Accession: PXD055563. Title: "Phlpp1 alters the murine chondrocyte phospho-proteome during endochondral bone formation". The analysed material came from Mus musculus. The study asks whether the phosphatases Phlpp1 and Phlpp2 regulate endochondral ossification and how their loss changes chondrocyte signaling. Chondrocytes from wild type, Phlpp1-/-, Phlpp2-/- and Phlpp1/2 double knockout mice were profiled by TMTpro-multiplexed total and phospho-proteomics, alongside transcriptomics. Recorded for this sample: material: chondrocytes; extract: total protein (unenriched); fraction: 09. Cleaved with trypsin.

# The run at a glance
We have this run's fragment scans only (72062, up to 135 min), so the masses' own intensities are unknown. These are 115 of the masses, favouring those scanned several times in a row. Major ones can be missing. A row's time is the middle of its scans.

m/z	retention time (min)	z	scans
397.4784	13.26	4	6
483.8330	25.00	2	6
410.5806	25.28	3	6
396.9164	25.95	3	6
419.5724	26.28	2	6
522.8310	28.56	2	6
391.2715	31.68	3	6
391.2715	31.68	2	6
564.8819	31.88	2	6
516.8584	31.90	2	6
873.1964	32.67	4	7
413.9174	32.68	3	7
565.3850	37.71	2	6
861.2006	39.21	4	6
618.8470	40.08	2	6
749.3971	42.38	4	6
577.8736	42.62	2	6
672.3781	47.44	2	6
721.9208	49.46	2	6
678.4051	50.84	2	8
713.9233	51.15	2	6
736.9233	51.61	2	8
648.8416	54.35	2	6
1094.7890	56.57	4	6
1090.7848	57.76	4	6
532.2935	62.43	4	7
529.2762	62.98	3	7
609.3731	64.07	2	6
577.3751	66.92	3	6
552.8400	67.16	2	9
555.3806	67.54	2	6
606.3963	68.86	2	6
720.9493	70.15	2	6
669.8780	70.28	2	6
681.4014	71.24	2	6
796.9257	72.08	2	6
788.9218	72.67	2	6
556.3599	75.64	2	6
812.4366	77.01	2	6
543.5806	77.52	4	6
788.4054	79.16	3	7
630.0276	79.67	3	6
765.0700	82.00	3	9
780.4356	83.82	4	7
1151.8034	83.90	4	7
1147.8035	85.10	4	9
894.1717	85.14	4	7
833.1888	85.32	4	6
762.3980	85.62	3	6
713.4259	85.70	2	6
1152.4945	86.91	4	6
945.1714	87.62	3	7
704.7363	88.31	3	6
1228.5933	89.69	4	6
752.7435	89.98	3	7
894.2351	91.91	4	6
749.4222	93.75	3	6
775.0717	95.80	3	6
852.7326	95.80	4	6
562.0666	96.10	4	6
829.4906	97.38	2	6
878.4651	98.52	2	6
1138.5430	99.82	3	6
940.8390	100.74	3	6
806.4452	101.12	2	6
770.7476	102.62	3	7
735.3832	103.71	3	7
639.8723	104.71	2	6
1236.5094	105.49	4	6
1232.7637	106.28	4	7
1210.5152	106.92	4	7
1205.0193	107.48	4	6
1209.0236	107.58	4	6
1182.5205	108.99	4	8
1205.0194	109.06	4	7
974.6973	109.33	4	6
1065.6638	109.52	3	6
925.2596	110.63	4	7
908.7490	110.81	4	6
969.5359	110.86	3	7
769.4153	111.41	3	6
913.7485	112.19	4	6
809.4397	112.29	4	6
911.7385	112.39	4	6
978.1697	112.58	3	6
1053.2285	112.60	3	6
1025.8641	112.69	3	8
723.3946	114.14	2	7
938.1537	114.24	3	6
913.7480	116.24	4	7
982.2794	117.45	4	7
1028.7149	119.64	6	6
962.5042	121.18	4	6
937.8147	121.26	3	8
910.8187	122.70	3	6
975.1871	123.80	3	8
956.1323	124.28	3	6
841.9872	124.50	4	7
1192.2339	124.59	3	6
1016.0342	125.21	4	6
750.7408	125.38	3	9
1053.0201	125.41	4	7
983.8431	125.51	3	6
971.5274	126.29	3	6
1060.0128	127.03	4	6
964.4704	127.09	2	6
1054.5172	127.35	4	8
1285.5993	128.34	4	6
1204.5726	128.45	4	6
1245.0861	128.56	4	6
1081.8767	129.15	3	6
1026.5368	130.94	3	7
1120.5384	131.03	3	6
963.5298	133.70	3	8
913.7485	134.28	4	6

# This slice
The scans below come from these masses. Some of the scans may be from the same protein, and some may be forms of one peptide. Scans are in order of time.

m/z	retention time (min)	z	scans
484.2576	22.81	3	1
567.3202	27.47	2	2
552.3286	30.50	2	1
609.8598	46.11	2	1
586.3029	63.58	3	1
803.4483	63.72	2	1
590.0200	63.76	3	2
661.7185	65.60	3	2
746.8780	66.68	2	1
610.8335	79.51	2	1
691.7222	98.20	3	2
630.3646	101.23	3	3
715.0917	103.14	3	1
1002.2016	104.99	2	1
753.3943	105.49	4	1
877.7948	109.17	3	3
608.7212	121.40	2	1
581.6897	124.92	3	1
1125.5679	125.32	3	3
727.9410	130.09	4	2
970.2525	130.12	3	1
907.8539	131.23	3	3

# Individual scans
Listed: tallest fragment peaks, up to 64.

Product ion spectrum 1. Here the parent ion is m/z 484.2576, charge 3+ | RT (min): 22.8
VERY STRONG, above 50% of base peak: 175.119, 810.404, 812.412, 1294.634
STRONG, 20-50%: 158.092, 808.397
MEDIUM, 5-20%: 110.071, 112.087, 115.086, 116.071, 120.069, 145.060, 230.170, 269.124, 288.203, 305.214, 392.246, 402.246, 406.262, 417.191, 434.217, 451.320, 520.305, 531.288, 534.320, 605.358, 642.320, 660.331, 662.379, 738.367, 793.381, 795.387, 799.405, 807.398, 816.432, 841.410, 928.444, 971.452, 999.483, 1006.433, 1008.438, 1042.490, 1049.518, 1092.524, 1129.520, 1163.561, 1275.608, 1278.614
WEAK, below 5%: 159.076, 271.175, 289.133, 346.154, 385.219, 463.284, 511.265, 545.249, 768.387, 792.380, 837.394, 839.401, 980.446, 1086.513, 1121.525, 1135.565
Peak annotations: y1 +R = 175.119, y2 +I = 288.203, y3 +N = 402.246, y4 +E = 531.288, y5 +E = 660.331, y6 +R = 816.432, b1 +(tmtpro)-S = 392.246, b2 +A = 463.284, b3 +G = 520.305, b7 = 1049.518, b8 +N = 1163.561, y1-NH3 = 158.092, y2-NH3 = 271.175, y3-NH3 = 385.219, y5-H2O = 642.320, y6-NH3 = 799.405, y8-NH3 = 971.452, y9-NH3 = 1042.490, a8 = 1135.565, Imm-R-NH3 = 112.087, intact tag = 305.214
Putative IDs: {"(tmtpro)-SAGDREENIR": 0.99}
Source protein: Bifunctional 3'-phosphoadenosine 5'-phosphosulfate synthase 2 (Papss2, O88428)

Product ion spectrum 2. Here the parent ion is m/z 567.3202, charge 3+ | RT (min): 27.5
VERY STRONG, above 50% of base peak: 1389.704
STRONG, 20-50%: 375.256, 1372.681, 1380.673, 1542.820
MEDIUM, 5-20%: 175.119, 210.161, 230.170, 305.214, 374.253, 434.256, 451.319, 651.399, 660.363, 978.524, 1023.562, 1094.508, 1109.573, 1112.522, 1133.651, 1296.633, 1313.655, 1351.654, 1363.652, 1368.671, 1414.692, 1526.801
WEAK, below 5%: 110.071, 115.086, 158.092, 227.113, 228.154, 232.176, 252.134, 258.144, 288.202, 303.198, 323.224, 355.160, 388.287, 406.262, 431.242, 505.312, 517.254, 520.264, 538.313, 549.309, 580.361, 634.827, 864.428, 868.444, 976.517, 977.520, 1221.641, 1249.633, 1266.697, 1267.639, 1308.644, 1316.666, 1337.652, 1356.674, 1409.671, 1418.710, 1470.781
Peak annotations: y1 +K(tmtpro) = 451.319, y2 +E = 580.361, y3 +A = 651.399, y7 = 1023.562, y9 +SR = 1266.697, b1 +(tmtpro)-E = 434.256, b5++ = 431.242, b9 = 1249.633, b3-NH3 = 660.363, a1 = 406.262, a9 = 1221.641, intact tag = 305.214
Putative IDs: {"(tmtpro)-ESRPSSTAEK(tmtpro)": 0.90}
Source protein: Rho guanine nucleotide exchange factor 11 (Arhgef11, Q68FM7)

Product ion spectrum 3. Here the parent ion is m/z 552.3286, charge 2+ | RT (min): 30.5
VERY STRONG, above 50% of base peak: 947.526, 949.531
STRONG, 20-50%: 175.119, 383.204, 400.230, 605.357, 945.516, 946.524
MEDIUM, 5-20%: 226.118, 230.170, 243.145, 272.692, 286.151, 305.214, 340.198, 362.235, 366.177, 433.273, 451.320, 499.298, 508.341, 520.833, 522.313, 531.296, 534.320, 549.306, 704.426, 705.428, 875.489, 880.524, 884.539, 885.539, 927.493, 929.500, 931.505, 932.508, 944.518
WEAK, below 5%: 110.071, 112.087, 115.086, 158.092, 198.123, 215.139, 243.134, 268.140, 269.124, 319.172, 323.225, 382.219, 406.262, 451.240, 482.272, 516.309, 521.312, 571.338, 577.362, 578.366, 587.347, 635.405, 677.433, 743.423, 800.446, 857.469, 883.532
Peak annotations: y1 +R = 175.119, y3 +PQ = 400.230, y4 +V = 499.298, b1 +(tmtpro)-G = 362.235, b2 +A = 433.273, b3 +T = 534.320, b4 +A = 605.357, b5 +V = 704.426, y1-NH3 = 158.092, y2-NH3 = 286.151, y3-H2O = 382.219, y3-NH3 = 383.204, y4-NH3 = 482.272, b3-H2O = 516.309, b4-H2O = 587.347, a4 = 577.362, Imm-R-NH3 = 112.087, intact tag = 305.214
Putative IDs: {"(tmtpro)-GATAVPQR": 0.99}
Source protein: WW domain-binding protein 11 (Wbp11, Q923D5)

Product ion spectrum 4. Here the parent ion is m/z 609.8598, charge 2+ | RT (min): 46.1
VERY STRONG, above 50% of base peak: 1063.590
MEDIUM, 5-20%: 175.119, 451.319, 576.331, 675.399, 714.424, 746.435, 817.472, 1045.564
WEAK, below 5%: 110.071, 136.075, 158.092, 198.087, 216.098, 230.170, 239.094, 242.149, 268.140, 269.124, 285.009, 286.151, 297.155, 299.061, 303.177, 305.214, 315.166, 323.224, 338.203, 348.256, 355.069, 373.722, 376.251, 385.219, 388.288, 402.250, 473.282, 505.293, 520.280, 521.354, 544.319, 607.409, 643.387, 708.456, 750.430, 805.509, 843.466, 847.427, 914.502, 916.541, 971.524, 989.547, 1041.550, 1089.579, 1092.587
Peak annotations: y1 +R = 175.119, y2 +Q = 303.177, y4 +AV = 473.282, y5 +A = 544.319, y6 +V = 643.387, y7 +A = 714.424, y8 +E = 843.466, b1 +(tmtpro)-A = 376.251, b2 +E = 505.293, b3 +A = 576.331, b4 +V = 675.399, b5 +A = 746.435, b6 +A = 817.472, b7 +V = 916.541, y1-NH3 = 158.092, y2-NH3 = 286.151, y3-NH3 = 385.219, a1 = 348.256, AVA internal = 242.149, intact tag = 305.214
Putative IDs: {"(tmtpro)-AEAVAAVQR": 0.99}
Source protein: Rab GTPase-binding effector protein 2 (Rabep2, Q91WG2)

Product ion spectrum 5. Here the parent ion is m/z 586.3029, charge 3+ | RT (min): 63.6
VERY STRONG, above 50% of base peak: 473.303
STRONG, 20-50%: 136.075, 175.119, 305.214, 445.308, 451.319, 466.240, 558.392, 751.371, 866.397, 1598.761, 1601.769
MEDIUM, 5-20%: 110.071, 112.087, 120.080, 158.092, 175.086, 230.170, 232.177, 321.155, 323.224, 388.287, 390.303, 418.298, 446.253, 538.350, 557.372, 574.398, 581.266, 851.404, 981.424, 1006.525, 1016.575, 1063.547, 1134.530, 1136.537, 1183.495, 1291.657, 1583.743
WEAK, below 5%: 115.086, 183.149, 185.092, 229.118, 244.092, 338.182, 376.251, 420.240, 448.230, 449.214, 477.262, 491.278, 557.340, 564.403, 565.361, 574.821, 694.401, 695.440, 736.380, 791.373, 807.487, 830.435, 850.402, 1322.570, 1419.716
Peak annotations: y1 +R = 175.119, y2 +Y = 338.182, y3 +Q = 466.240, y4 +D = 581.266, y6 +GL = 751.371, y7 +D = 866.397, y8 +D = 981.424, y9 +W(ox) = 1183.495, b1 +(tmtpro)-I = 418.298, b2 +R = 574.398, b4++ +W(ox)D = 446.253, b5 +D = 1006.525, b6 +G = 1063.547, b8 +LD = 1291.657, b9 +Q = 1419.716, y1-NH3 = 158.092, y2-NH3 = 321.155, y3-H2O = 448.230, y3-NH3 = 449.214, y10-NH3 = 1322.570, b2-NH3 = 557.372, a1 = 390.303, Imm-R-NH3 = 112.087, Imm-Y = 136.075, intact tag = 305.214
Putative IDs: {"(tmtpro)-IRW(ox)DDGLDQYR": 0.90}
Source protein: Bifunctional 3'-phosphoadenosine 5'-phosphosulfate synthase 2 (Papss2, O88428)

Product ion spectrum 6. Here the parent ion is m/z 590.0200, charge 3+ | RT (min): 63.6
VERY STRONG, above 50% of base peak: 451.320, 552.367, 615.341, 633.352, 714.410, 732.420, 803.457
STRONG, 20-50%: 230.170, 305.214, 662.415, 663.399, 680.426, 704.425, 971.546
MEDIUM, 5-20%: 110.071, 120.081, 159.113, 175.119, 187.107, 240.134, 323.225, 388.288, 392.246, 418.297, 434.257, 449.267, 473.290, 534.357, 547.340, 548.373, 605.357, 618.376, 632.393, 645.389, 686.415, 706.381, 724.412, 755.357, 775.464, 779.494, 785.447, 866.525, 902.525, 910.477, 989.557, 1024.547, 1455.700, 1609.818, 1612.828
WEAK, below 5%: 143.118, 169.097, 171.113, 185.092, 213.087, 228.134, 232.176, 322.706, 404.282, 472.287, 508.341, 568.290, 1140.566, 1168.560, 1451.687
Peak annotations: y1 +K(tmtpro) = 451.320, y2 +T = 552.367, y3 +Q = 680.426, y4 +V = 779.494, y5 +S = 866.525, b1 +(tmtpro)-S = 392.246, b2 +G = 449.267, b4 +PS = 633.352, b5 +V = 732.420, b6 +A = 803.457, b7 +V = 902.525, b8 +S = 989.557, y2-H2O = 534.357, y3-H2O = 662.415, y3-NH3 = 663.399, b4-H2O = 615.341, b5-H2O = 714.410, b6-H2O = 785.447, b8-H2O = 971.546, a4 = 605.357, a5 = 704.425, a6 = 775.464, VA-CO internal = 143.118, SV-CO internal = 159.113, SV-H2O internal = 169.097, VA internal = 171.113, PS internal = 185.092, SV internal = 187.107, VQ internal = 228.134, intact tag = 305.214
Putative IDs: {"(tmtpro)-SGPSVAVSVQTK(tmtpro)": 0.99}
Source protein: WW domain-binding protein 11 (Wbp11, Q923D5)

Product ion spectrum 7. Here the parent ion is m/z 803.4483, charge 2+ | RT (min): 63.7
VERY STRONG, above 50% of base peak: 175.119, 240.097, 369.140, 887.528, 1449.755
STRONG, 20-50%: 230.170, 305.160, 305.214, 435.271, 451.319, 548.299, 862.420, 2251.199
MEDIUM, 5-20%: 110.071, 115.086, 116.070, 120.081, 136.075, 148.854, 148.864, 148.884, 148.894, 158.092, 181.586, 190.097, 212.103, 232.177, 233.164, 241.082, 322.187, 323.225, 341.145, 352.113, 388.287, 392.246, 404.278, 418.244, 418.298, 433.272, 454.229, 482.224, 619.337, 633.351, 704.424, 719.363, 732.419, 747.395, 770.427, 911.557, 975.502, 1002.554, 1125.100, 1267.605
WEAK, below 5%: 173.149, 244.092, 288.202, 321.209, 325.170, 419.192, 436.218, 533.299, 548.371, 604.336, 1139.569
Peak annotations: y1 +R = 175.119, y2 +L = 288.202, y8 = 887.528, y9 +N(deam) = 1002.554, b3 +(tmtpro)-GGN = 533.299, b4 +A = 604.336, b5 +N(deam) = 719.363, y1-NH3 = 158.092, intact tag = 305.214
Putative IDs: {"(tmtpro)-GGNAN(deam)ATVTQVLR": 0.65, "other": 0.35}
Source protein: Ribosome production factor 2 homolog (Rpf2, Q9JJ80), if the peptide is right

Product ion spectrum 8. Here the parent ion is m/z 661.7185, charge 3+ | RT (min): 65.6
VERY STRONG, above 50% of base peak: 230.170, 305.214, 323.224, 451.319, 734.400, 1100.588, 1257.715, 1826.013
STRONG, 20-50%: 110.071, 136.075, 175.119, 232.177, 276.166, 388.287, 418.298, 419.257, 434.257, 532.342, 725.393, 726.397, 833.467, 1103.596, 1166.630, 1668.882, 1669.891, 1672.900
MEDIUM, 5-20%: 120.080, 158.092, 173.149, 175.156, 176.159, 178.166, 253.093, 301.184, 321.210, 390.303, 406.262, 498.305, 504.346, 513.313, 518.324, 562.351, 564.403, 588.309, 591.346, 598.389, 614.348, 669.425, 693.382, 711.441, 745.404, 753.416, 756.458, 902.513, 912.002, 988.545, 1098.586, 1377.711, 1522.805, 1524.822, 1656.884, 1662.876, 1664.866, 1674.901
Peak annotations: y1 +K(tmtpro) = 451.319, y2 +F = 598.389, y3 +A = 669.425, y4 +S = 756.458, y6 +MT = 988.545, b1 +(tmtpro)-E = 434.257, b3++ +K(tmtpro)E = 498.305, b5++ +MT = 614.348, b7++ +SA = 693.382, a1 = 406.262, Imm-F = 120.080, intact tag = 305.214
Putative IDs: {"(tmtpro)-EK(tmtpro)EMTSAFK(tmtpro)": 0.90}
Source protein: Methylcrotonoyl-CoA carboxylase subunit alpha, mitochondrial (Mccc1, Q99MR8)

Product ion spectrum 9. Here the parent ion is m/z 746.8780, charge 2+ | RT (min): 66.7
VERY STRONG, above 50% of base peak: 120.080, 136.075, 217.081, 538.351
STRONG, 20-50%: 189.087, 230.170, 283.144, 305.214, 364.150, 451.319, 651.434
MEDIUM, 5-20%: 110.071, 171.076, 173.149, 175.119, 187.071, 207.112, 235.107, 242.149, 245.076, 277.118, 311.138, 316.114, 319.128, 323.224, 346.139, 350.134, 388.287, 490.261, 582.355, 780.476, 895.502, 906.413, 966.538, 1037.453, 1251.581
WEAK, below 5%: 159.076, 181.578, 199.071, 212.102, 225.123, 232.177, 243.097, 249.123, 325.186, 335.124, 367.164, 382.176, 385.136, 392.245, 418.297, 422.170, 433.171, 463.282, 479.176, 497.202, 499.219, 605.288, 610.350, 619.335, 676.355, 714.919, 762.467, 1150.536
Peak annotations: y1 +K(tmtpro) = 451.319, y2 +S = 538.351, y3 +I = 651.434, y4 +E = 780.476, y5 +D = 895.502, y6 +A = 966.538, b2 +SE = 217.081, b3 +F = 364.150, y4-H2O = 762.467, b2-H2O = 199.071, b3-H2O = 346.139, a2 = 189.087, AD-CO internal = 159.076, AD internal = 187.071, YA-CO internal = 207.112, YA internal = 235.107, DE internal = 245.076, EF-CO internal = 249.123, EF internal = 277.118, FY-CO internal = 283.144, FY internal = 311.138, ADE internal = 316.114, YAD internal = 350.134, FYA internal = 382.176, YADE internal = 479.176, FYAD internal = 497.202, Imm-F = 120.080, Imm-Y = 136.075, intact tag = 305.214
Putative IDs: {"SEFYADEISK(tmtpro)": 0.99}
Source protein: Acyl-coenzyme A thioesterase 2, mitochondrial (Acot2, Q9QYR9) (or a close relative)

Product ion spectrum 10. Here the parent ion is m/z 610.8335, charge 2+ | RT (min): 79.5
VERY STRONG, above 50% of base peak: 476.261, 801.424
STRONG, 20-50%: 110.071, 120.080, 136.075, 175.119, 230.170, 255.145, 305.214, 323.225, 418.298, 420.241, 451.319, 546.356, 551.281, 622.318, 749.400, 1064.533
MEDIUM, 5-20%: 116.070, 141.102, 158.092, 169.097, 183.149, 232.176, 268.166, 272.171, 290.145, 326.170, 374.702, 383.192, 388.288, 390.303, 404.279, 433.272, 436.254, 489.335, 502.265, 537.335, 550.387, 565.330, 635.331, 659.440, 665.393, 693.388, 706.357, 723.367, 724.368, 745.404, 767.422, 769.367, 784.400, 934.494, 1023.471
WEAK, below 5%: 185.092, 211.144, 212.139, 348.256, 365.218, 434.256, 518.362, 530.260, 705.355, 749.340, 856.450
Peak annotations: y1 +R = 175.119, y2 +P = 272.171, y4 +GF = 476.261, y7 +PLD = 801.424, b1 +(tmtpro)-D = 420.241, b4 +PLD = 745.404, y1-NH3 = 158.092, y2-NH3 = 255.145, y7-NH3 = 784.400, PLD internal = 326.170, PLDG internal = 383.192, PLDGF internal = 530.260, Imm-F = 120.080, intact tag = 305.214
Putative IDs: {"(tmtpro)-DPLDGFPR": 0.90}
Source protein: Pericentrin (Pcnt, P48725)

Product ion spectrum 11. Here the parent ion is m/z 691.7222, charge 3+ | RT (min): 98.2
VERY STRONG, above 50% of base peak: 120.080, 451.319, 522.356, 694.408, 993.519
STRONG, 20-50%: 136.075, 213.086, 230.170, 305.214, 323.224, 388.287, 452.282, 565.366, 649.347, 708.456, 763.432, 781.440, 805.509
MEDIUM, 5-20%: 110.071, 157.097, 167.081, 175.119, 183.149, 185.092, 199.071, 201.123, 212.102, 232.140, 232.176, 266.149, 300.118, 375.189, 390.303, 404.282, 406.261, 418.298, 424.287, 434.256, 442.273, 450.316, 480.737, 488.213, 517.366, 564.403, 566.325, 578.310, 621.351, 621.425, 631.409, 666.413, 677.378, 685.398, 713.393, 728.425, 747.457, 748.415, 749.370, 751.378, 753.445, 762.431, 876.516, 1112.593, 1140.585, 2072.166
Peak annotations: y1 +K(tmtpro) = 451.319, y2 +A = 522.356, y3 +V = 621.425, y4 +S = 708.456, y5 +P = 805.509, b1 +(tmtpro)-F = 452.282, b2 +L = 565.366, b3 +E = 694.408, b4 +S = 781.440, b6 +PD = 993.519, b7 +F = 1140.585, b4-H2O = 763.432, a1 = 424.287, a3 = 666.413, a4 = 753.445, a7 = 1112.593, SP-CO internal = 157.097, SP-H2O internal = 167.081, SP internal = 185.092, PD internal = 213.086, SPD internal = 300.118, PDFQ internal = 488.213, Imm-F = 120.080, intact tag = 305.214
Putative IDs: {"(tmtpro)-FLESPDFQPSVAK(tmtpro)": 0.99}
Source protein: Serine/threonine-protein phosphatase 2A 56 kDa regulatory subunit beta isoform (Ppp2r5b, Q6PD28)

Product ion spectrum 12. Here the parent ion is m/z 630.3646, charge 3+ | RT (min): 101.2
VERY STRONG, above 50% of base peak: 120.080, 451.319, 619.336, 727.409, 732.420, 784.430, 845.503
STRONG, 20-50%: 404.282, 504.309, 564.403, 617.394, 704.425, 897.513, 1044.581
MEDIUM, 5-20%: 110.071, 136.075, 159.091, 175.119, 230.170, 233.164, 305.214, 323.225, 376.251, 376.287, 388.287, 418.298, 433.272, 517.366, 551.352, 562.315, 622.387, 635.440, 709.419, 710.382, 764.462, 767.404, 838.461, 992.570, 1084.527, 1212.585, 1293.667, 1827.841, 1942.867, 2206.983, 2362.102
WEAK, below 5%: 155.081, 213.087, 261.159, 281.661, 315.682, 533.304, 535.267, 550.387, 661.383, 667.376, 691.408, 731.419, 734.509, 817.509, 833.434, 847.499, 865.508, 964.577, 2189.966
Peak annotations: y1 +R = 175.119, y5 = 533.304, y6++ +P = 315.682, y7 +P = 727.409, y8 +G = 784.430, y9 +I = 897.513, y10 +F = 1044.581, b1 +(tmtpro)-Q = 433.272, b2 +E = 562.315, b3 +G = 619.336, b4 +I = 732.420, b5 +I = 845.503, b6 +F = 992.570, y7-NH3 = 710.382, y8-NH3 = 767.404, a4 = 704.425, a5 = 817.509, a6 = 964.577, GP internal = 155.081, IF-CO internal = 233.164, IF internal = 261.159, Imm-F = 120.080, intact tag = 305.214
Putative IDs: {"(tmtpro)-QEGIIFIGPPSSAIR": 0.99}
Source protein: Methylcrotonoyl-CoA carboxylase subunit alpha, mitochondrial (Mccc1, Q99MR8)

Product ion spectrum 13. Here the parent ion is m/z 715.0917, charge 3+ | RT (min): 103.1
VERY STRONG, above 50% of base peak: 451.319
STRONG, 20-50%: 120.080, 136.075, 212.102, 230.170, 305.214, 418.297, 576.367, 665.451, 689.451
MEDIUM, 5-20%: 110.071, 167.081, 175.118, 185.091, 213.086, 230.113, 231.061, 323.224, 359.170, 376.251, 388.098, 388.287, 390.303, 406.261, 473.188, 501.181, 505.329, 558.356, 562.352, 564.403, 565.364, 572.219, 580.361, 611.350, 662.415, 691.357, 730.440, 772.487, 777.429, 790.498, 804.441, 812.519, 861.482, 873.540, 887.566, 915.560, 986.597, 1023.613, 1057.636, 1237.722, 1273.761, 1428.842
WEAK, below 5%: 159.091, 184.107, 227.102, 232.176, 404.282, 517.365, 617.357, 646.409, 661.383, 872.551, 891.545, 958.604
Peak annotations: y1 +K(tmtpro) = 451.319, y2 +I = 564.403, y3 +T = 665.451, y4 +F = 812.519, y6 +PN = 1023.613, b1 +(tmtpro)-L = 418.297, b2 +S = 505.329, b3 +A = 576.367, b4 +L = 689.451, b5 +T = 790.498, b6 +T = 891.545, b3-H2O = 558.356, b5-H2O = 772.487, b6-H2O = 873.540, a1 = 390.303, PN-CO internal = 184.107, PN internal = 212.102, TQ internal = 230.113, PNF internal = 359.170, Imm-F = 120.080, intact tag = 305.214
Putative IDs: {"(tmtpro)-LSALTTQTPNFTIK(tmtpro)": 0.99}
Source protein: MICAL-like protein 2 (Micall2, Q3TN34)

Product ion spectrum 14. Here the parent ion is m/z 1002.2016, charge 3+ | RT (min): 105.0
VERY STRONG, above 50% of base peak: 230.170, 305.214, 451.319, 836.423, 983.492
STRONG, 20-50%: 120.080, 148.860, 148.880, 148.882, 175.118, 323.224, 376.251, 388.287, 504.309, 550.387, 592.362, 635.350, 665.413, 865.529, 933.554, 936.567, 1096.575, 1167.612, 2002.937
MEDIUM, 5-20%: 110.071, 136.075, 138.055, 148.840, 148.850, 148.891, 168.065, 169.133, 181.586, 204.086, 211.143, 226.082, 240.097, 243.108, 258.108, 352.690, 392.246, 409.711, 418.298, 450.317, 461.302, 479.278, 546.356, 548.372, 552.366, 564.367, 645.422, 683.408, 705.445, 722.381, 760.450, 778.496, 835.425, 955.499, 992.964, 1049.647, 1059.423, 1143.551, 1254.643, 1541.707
Peak annotations: y1 +K(tmtpro) = 451.319, y2 +V = 550.387, y3 +D = 665.413, y4 +L = 778.496, y5 +S = 865.529, y6 +A = 936.567, y7 +I = 1049.647, b1 +(tmtpro)-A = 376.251, b2 +Q = 504.309, b3 +M = 635.350, b4 +S = 722.381, b5 +N = 836.423, b6 +F = 983.492, b7 +L = 1096.575, b8 +A = 1167.612, b9 +S = 1254.643, a6 = 955.499, QE-H2O internal = 240.097, NQ internal = 243.108, QE internal = 258.108, Imm-F = 120.080, intact tag = 305.214
Putative IDs: {"(tmtpro)-AQMSNFLASTTNQQEIASLDVK(tmtpro)": 0.99}
Source protein: SWI/SNF-related matrix-associated actin-dependent regulator of chromatin subfamily D member 2 (Smarcd2, Q99JR8)

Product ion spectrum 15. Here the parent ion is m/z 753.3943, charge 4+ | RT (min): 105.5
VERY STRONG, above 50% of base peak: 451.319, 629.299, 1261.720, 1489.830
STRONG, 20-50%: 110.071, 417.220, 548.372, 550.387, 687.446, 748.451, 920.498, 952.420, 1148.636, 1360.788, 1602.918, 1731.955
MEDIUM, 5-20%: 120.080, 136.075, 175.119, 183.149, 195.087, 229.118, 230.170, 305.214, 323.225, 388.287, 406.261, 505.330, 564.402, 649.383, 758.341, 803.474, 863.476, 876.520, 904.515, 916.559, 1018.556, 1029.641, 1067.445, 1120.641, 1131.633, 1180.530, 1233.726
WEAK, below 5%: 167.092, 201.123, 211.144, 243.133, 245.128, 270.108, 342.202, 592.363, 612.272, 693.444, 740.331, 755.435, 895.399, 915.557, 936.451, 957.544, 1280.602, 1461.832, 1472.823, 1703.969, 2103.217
Peak annotations: y1 +R = 175.119, y4 +GGQ = 417.220, y6 +PD = 629.299, y7 +E = 758.341, y8 +H = 895.399, y9 +G = 952.420, y10 +D = 1067.445, y11 +L = 1180.530, b4 = 803.474, b5 +T = 904.515, b7 +PF = 1148.636, b8 +L = 1261.720, b9 +V = 1360.788, b10 +E = 1489.830, b11 +L = 1602.918, b12 +E = 1731.955, y6-NH3 = 612.272, y7-H2O = 740.331, a5 = 876.520, a7 = 1120.641, a8 = 1233.726, a10 = 1461.832, a12 = 1703.969, GH-CO internal = 167.092, GH internal = 195.087, VE-CO internal = 201.123, VE internal = 229.118, EL internal = 243.133, PF internal = 245.128, PDG internal = 270.108, LVE internal = 342.202, Imm-H = 110.071, Imm-F = 120.080, intact tag = 305.214
Putative IDs: {"(tmtpro)-RDVQTPFLVELEVLDGHEPDGGQR": 0.99}
Source protein: Acyl-coenzyme A thioesterase 2, mitochondrial (Acot2, Q9QYR9)

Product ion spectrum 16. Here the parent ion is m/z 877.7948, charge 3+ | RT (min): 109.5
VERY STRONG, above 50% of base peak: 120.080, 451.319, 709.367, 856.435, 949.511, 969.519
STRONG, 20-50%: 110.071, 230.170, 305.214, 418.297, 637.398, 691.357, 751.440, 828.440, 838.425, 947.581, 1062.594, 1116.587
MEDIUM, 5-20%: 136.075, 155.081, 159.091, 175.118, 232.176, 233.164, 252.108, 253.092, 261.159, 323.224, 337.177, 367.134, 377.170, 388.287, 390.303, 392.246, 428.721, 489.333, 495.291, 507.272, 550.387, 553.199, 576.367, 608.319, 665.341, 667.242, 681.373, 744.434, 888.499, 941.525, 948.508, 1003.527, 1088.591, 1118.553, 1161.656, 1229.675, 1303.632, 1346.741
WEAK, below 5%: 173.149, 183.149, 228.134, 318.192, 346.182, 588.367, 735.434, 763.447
Peak annotations: y1 +K(tmtpro) = 451.319, y2 +W = 637.398, y3 +N = 751.440, y4 +H = 888.499, y5 +D = 1003.527, y6 +D = 1118.553, y8 +GQ = 1303.632, b1 +(tmtpro)-S = 392.246, b2 +D = 507.272, b3 +T = 608.319, b4 +T = 709.367, b5 +F = 856.435, b6 +L = 969.519, b7 +F = 1116.587, b8 +L = 1229.675, b4-H2O = 691.357, b5-H2O = 838.425, a4 = 681.373, a5 = 828.440, a6 = 941.525, a7 = 1088.591, FL-CO internal = 233.164, HN internal = 252.108, DH internal = 253.092, FL internal = 261.159, DHN internal = 367.134, Imm-H = 110.071, Imm-F = 120.080, Imm-W = 159.091, intact tag = 305.214
Putative IDs: {"(tmtpro)-SDTTFLFLVGQDDHNWK(tmtpro)": 0.99}
Source protein: Acyl-coenzyme A thioesterase 2, mitochondrial (Acot2, Q9QYR9) (or a close relative)

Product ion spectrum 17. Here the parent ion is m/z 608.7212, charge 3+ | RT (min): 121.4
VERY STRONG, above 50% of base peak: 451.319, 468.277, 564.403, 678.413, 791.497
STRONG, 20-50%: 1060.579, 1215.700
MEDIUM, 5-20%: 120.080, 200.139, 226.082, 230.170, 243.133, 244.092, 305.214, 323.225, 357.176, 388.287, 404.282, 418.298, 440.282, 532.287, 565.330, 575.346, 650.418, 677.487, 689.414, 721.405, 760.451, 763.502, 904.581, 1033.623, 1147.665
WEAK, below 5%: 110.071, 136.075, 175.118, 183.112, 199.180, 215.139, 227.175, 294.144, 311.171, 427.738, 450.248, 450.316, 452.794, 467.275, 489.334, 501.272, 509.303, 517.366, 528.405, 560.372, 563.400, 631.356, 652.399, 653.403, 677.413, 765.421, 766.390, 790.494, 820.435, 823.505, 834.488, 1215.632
Peak annotations: y1 +K(tmtpro) = 451.319, y2 +I = 564.403, y3 +I = 677.487, b1 +(tmtpro)-Y = 468.277, b2 +P = 565.330, b3 +L = 678.413, b4 +L = 791.497, b5 +L = 904.581, b6 +E = 1033.623, b7 +N = 1147.665, a1 = 440.282, a3 = 650.418, a4 = 763.502, LL-CO internal = 199.180, LE-CO internal = 215.139, EN-H2O internal = 226.082, LL internal = 227.175, LE internal = 243.133, EN internal = 244.092, LEN internal = 357.176, Imm-Y = 136.075, intact tag = 305.214
Putative IDs: {"(tmtpro)-YPLLLENIIK(tmtpro)": 0.99}
Source protein: Rho guanine nucleotide exchange factor 11 (Arhgef11, Q68FM7)

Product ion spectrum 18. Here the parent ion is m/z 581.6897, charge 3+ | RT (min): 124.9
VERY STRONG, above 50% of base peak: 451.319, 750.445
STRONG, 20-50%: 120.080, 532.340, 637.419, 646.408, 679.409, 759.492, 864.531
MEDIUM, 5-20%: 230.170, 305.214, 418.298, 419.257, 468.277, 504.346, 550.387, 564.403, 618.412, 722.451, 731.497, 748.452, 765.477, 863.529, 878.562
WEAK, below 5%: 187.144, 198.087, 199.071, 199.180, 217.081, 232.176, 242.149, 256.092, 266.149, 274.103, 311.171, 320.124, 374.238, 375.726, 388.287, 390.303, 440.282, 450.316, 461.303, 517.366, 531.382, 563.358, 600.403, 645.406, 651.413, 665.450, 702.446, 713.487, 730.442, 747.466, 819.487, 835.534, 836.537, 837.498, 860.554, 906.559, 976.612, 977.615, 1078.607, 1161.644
Peak annotations: y1 +K(tmtpro) = 451.319, y2 +L = 564.403, y3 +T = 665.450, y5 +GD = 837.498, y5++ = 419.257, b1 +(tmtpro)-L = 418.298, b2 +L = 531.382, b3 +D = 646.408, b4 +L = 759.492, b5 +F = 906.559, b7 +GD = 1078.607, y5-H2O = 819.487, b8-H2O = 1161.644, a1 = 390.303, a3 = 618.412, a4 = 731.497, GDT-H2O internal = 256.092, GDT internal = 274.103, FGD internal = 320.124, Imm-F = 120.080, intact tag = 305.214
Putative IDs: {"(tmtpro)-LLDLFGDTLK(tmtpro)": 0.99}
Source protein: Pericentrin (Pcnt, P48725)
Likely co-fragmented peptide: (tmtpro)-NIFAILQSVK(tmtpro) (3+, m/z 581.03): b2 = 532.340, y2 = 550.387, y3 = 637.419, b3 = 679.409, b4 = 750.445, y4 = 765.477, b5 = 863.529, y5 = 878.562, b6 = 976.612

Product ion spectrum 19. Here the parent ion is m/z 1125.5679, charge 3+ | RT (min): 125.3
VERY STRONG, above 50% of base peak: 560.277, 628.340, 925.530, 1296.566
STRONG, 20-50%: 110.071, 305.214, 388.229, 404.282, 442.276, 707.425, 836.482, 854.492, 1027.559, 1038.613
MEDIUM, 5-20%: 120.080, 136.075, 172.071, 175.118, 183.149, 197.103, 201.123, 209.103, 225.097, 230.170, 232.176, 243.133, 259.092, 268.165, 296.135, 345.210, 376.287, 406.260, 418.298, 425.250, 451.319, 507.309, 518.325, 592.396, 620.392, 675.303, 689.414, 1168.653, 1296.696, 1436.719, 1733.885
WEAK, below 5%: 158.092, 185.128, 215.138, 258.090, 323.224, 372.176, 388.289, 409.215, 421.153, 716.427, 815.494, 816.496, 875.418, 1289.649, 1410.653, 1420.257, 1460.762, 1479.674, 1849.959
Peak annotations: y1 +R = 175.118, y3 +NV = 388.229, y5 +GD = 560.277, y6 +D = 675.303, y8 +SL = 875.418, y13 = 1479.674, b1 +(tmtpro)-T = 406.260, b2 +T = 507.309, b3 +I = 620.392, b4 +S = 707.425, b5 +F = 854.492, b6 +A = 925.530, b7 +L = 1038.613, b9 +EE = 1296.696, b23++ = 1436.719, y1-NH3 = 158.092, b4-H2O = 689.414, b5-H2O = 836.482, a3 = 592.396, AL internal = 185.128, SH-CO internal = 197.103, IS internal = 201.123, HA internal = 209.103, TI internal = 215.138, SH internal = 225.097, LE internal = 243.133, PC(cam) internal = 258.090, EE internal = 259.092, SHA internal = 296.135, LEE internal = 372.176, SHAI internal = 409.215, PC(cam)Y internal = 421.153, Imm-H = 110.071, Imm-F = 120.080, Imm-Y = 136.075, intact tag = 305.214
Putative IDs: {"(tmtpro)-TTISFALEEYLVSHAIPC(cam)YSLDGDNVR": 0.99}
Source protein: Bifunctional 3'-phosphoadenosine 5'-phosphosulfate synthase 2 (Papss2, O88428)

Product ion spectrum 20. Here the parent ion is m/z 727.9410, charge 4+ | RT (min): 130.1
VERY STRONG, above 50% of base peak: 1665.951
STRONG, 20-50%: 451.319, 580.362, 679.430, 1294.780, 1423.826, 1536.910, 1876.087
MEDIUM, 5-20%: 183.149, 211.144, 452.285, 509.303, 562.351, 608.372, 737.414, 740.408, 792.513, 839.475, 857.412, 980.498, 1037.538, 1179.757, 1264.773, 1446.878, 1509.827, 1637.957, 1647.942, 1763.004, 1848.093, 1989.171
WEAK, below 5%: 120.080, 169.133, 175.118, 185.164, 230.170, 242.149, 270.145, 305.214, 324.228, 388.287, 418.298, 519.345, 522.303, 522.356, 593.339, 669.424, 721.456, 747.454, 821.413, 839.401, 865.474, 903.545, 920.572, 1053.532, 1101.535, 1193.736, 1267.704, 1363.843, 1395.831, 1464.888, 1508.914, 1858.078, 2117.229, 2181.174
Peak annotations: y1 +K(tmtpro) = 451.319, y2 +E = 580.362, y3 +V = 679.430, y4 +L = 792.513, y5 +Q = 920.572, b1 +(tmtpro)-L = 418.298, b2 +T = 519.345, b4 +EV = 747.454, b5 +K(tmtpro) = 1179.757, b6 +D = 1294.780, b7 +E = 1423.826, b8 +L = 1536.910, b9 +E = 1665.951, b10 +P = 1763.004, b11 +L = 1876.087, b12 +L = 1989.171, b13 +Q = 2117.229, y2-H2O = 562.351, y5-NH3 = 903.545, b9-H2O = 1647.942, b11-H2O = 1858.078, a7 = 1395.831, a8 = 1508.914, a9 = 1637.957, a11 = 1848.093, PL-CO internal = 183.149, PL internal = 211.144, LQ internal = 242.149, PLL internal = 324.228, PLLQ internal = 452.285, intact tag = 305.214
Putative IDs: {"(tmtpro)-LTEVK(tmtpro)DELEPLLQLVEK(tmtpro)": 0.99}
Source protein: Something about silencing protein 10 (Utp3, Q9JI13)
Likely co-fragmented peptide: (tmtpro)-FGVEQDVDM(ox)VFASFIR (3+, m/z 727.37): y1 = 175.118, b2 = 509.303, y4 = 522.303, y5 = 593.339, b3 = 608.372, b4 = 737.414, y6 = 740.408, y7 = 839.475, b5 = 865.474, b6 = 980.498, y9 = 1101.535

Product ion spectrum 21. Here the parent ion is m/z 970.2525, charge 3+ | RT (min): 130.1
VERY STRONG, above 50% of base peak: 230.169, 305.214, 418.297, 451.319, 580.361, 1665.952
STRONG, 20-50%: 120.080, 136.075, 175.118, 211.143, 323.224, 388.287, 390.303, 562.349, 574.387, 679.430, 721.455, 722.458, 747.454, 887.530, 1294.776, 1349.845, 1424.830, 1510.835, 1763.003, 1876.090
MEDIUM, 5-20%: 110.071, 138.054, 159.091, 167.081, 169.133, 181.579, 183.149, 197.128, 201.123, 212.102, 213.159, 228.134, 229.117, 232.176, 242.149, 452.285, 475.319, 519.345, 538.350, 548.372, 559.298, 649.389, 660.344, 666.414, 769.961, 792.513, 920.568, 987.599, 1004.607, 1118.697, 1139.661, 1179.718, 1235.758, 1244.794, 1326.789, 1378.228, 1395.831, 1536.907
Same neutral mass as scan 20, in a different charge state and at about the same time. The peaks in common include scan 20's b9, b10, b11, y1, y2, y3, y4 and y5.
Peak annotations: y1 +K(tmtpro) = 451.319, y2 +E = 580.361, y3 +V = 679.430, y4 +L = 792.513, y5 +Q = 920.568, b1 +(tmtpro)-L = 418.297, b2 +T = 519.345, b4 +EV = 747.454, b6 +K(tmtpro)D = 1294.776, b8 +EL = 1536.907, b9 +E = 1665.952, b10 +P = 1763.003, b11 +L = 1876.090, y2-H2O = 562.349, a1 = 390.303, PLLQ internal = 452.285, intact tag = 305.214
Putative IDs: {"(tmtpro)-LTEVK(tmtpro)DELEPLLQLVEK(tmtpro)": 0.99}
Source protein: Something about silencing protein 10 (Utp3, Q9JI13)

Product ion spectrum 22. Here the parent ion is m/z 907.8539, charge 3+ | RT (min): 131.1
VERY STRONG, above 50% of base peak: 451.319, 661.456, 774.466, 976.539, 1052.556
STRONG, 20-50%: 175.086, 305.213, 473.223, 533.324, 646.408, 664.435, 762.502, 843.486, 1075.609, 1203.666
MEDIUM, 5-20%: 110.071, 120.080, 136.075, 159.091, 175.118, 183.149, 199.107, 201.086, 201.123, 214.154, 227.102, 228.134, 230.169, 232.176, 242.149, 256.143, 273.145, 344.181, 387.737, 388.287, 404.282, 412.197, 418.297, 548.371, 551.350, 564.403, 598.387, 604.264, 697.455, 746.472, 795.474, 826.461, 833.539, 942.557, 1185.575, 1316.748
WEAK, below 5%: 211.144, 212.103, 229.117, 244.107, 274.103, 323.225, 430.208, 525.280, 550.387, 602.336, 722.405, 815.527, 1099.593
Peak annotations: y1 +K(tmtpro) = 451.319, y2 +L = 564.403, y3 +P = 661.456, y4 +T = 762.502, y5 +A = 833.539, b1 +(tmtpro)-L = 418.297, b2 +D = 533.324, b3 +L = 646.408, b4 +Q = 774.466, b5 +W(ox) = 976.539, b6 +V = 1075.609, b7 +Q = 1203.666, b8 +I = 1316.748, y5-H2O = 815.527, a4 = 746.472, PL-CO internal = 183.149, TP internal = 199.107, LS internal = 201.123, PL internal = 211.144, LQ-CO internal = 214.154, VQ internal = 228.134, DL internal = 229.117, LQ internal = 242.149, GW internal = 244.107, SEG internal = 274.103, QW(ox)V internal = 430.208, Imm-W = 159.091, intact tag = 305.213
Putative IDs: {"(tmtpro)-LDLQW(ox)VQILSEGWATPLK(tmtpro)": 0.90}
Source protein: Bifunctional 3'-phosphoadenosine 5'-phosphosulfate synthase 2 (Papss2, O88428)

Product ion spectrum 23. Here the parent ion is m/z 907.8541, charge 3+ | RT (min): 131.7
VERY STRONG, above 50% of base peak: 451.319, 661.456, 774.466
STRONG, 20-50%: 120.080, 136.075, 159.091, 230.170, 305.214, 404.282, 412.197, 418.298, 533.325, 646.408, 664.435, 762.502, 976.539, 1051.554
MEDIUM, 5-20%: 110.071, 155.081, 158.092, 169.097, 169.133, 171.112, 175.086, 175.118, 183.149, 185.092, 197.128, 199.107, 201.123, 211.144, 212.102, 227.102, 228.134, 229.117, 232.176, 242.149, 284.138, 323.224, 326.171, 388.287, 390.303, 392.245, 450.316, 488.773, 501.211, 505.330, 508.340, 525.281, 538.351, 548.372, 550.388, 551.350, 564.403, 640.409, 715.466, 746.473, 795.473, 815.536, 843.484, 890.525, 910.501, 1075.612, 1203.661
The same precursor as scan 22. Recurring here: scan 22's b4, b5, b6, b7, y1, y2, y3 and y4.
Peak annotations: y1 +K(tmtpro) = 451.319, y2 +L = 564.403, y3 +P = 661.456, y4 +T = 762.502, b1 +(tmtpro)-L = 418.298, b2 +D = 533.325, b3 +L = 646.408, b4 +Q = 774.466, b5 +W(ox) = 976.539, b6 +V = 1075.612, b7 +Q = 1203.661, y5-H2O = 815.536, a1 = 390.303, a2 = 505.330, a4 = 746.473, TP-CO internal = 171.112, PL-CO internal = 183.149, TP internal = 199.107, LS internal = 201.123, PL internal = 211.144, VQ internal = 228.134, DL internal = 229.117, LQ internal = 242.149, Imm-W = 159.091, intact tag = 305.214
Putative IDs: {"(tmtpro)-LDLQW(ox)VQILSEGWATPLK(tmtpro)": 0.90}
Source protein: Bifunctional 3'-phosphoadenosine 5'-phosphosulfate synthase 2 (Papss2, O88428)

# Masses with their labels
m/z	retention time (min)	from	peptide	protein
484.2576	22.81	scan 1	(tmtpro)-SAGDREENIR	Papss2
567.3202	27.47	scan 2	(tmtpro)-ESRPSSTAEK(tmtpro)	Arhgef11
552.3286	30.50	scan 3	(tmtpro)-GATAVPQR	Wbp11
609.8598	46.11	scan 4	(tmtpro)-AEAVAAVQR	Rabep2
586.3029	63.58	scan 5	(tmtpro)-IRW(ox)DDGLDQYR	Papss2
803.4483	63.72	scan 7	(tmtpro)-GGNAN(deam)ATVTQVLR (uncertain)	Rpf2, if the peptide is right
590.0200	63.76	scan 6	(tmtpro)-SGPSVAVSVQTK(tmtpro)	Wbp11
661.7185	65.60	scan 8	(tmtpro)-EK(tmtpro)EMTSAFK(tmtpro)	Mccc1
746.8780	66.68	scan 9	SEFYADEISK(tmtpro)	Acot2 (or a close relative)
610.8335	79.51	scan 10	(tmtpro)-DPLDGFPR	Pcnt
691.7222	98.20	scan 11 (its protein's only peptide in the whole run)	(tmtpro)-FLESPDFQPSVAK(tmtpro)	Ppp2r5b (rests on one peptide)
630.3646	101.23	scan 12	(tmtpro)-QEGIIFIGPPSSAIR	Mccc1
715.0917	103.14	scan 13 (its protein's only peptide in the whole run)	(tmtpro)-LSALTTQTPNFTIK(tmtpro)	Micall2 (rests on one peptide)
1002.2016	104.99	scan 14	(tmtpro)-AQMSNFLASTTNQQEIASLDVK(tmtpro)	Smarcd2
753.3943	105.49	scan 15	(tmtpro)-RDVQTPFLVELEVLDGHEPDGGQR	Acot2
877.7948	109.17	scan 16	(tmtpro)-SDTTFLFLVGQDDHNWK(tmtpro)	Acot2 (or a close relative)
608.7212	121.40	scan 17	(tmtpro)-YPLLLENIIK(tmtpro)	Arhgef11
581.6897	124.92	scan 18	(tmtpro)-LLDLFGDTLK(tmtpro)	Pcnt
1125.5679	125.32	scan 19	(tmtpro)-TTISFALEEYLVSHAIPC(cam)YSLDGDNVR	Papss2
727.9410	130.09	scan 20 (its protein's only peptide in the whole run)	(tmtpro)-LTEVK(tmtpro)DELEPLLQLVEK(tmtpro)	Utp3 (rests on one peptide)
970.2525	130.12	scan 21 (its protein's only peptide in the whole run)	(tmtpro)-LTEVK(tmtpro)DELEPLLQLVEK(tmtpro)	Utp3 (rests on one peptide)
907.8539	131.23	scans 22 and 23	(tmtpro)-LDLQW(ox)VQILSEGWATPLK(tmtpro)	Papss2

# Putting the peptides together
- Scans 1, 5, 19, 22 and 23: 4 peptides of Bifunctional 3'-phosphoadenosine 5'-phosphosulfate synthase 2 (Papss2, O88428). These scans cover residues 57-83, 93-102, 253-270 and 383-393 of its 621 residues.
- Scans 2 and 17: 2 peptides of Rho guanine nucleotide exchange factor 11 (Arhgef11, Q68FM7). These scans cover residues 529-538 and 915-924 of its 1552 residues.
- Scans 3 and 6: 2 peptides of WW domain-binding protein 11 (Wbp11, Q923D5). These scans cover residues 591-598 and 615-626 of its 641 residues.
- Scans 8 and 12: 2 peptides of Methylcrotonoyl-CoA carboxylase subunit alpha, mitochondrial (Mccc1, Q99MR8). These scans cover residues 140-154 and 515-523 of its 717 residues.
- Scans 9, 15 and 16: 3 peptides of Acyl-coenzyme A thioesterase 2, mitochondrial (Acot2, Q9QYR9). These scans cover residues 137-160 and 353-379 of its 453 residues. 2 of the peptides could also come from a close relative.
- Scans 10 and 18: 2 peptides of Pericentrin (Pcnt, P48725). These scans cover residues 939-948 and 2062-2069 of its 2898 residues.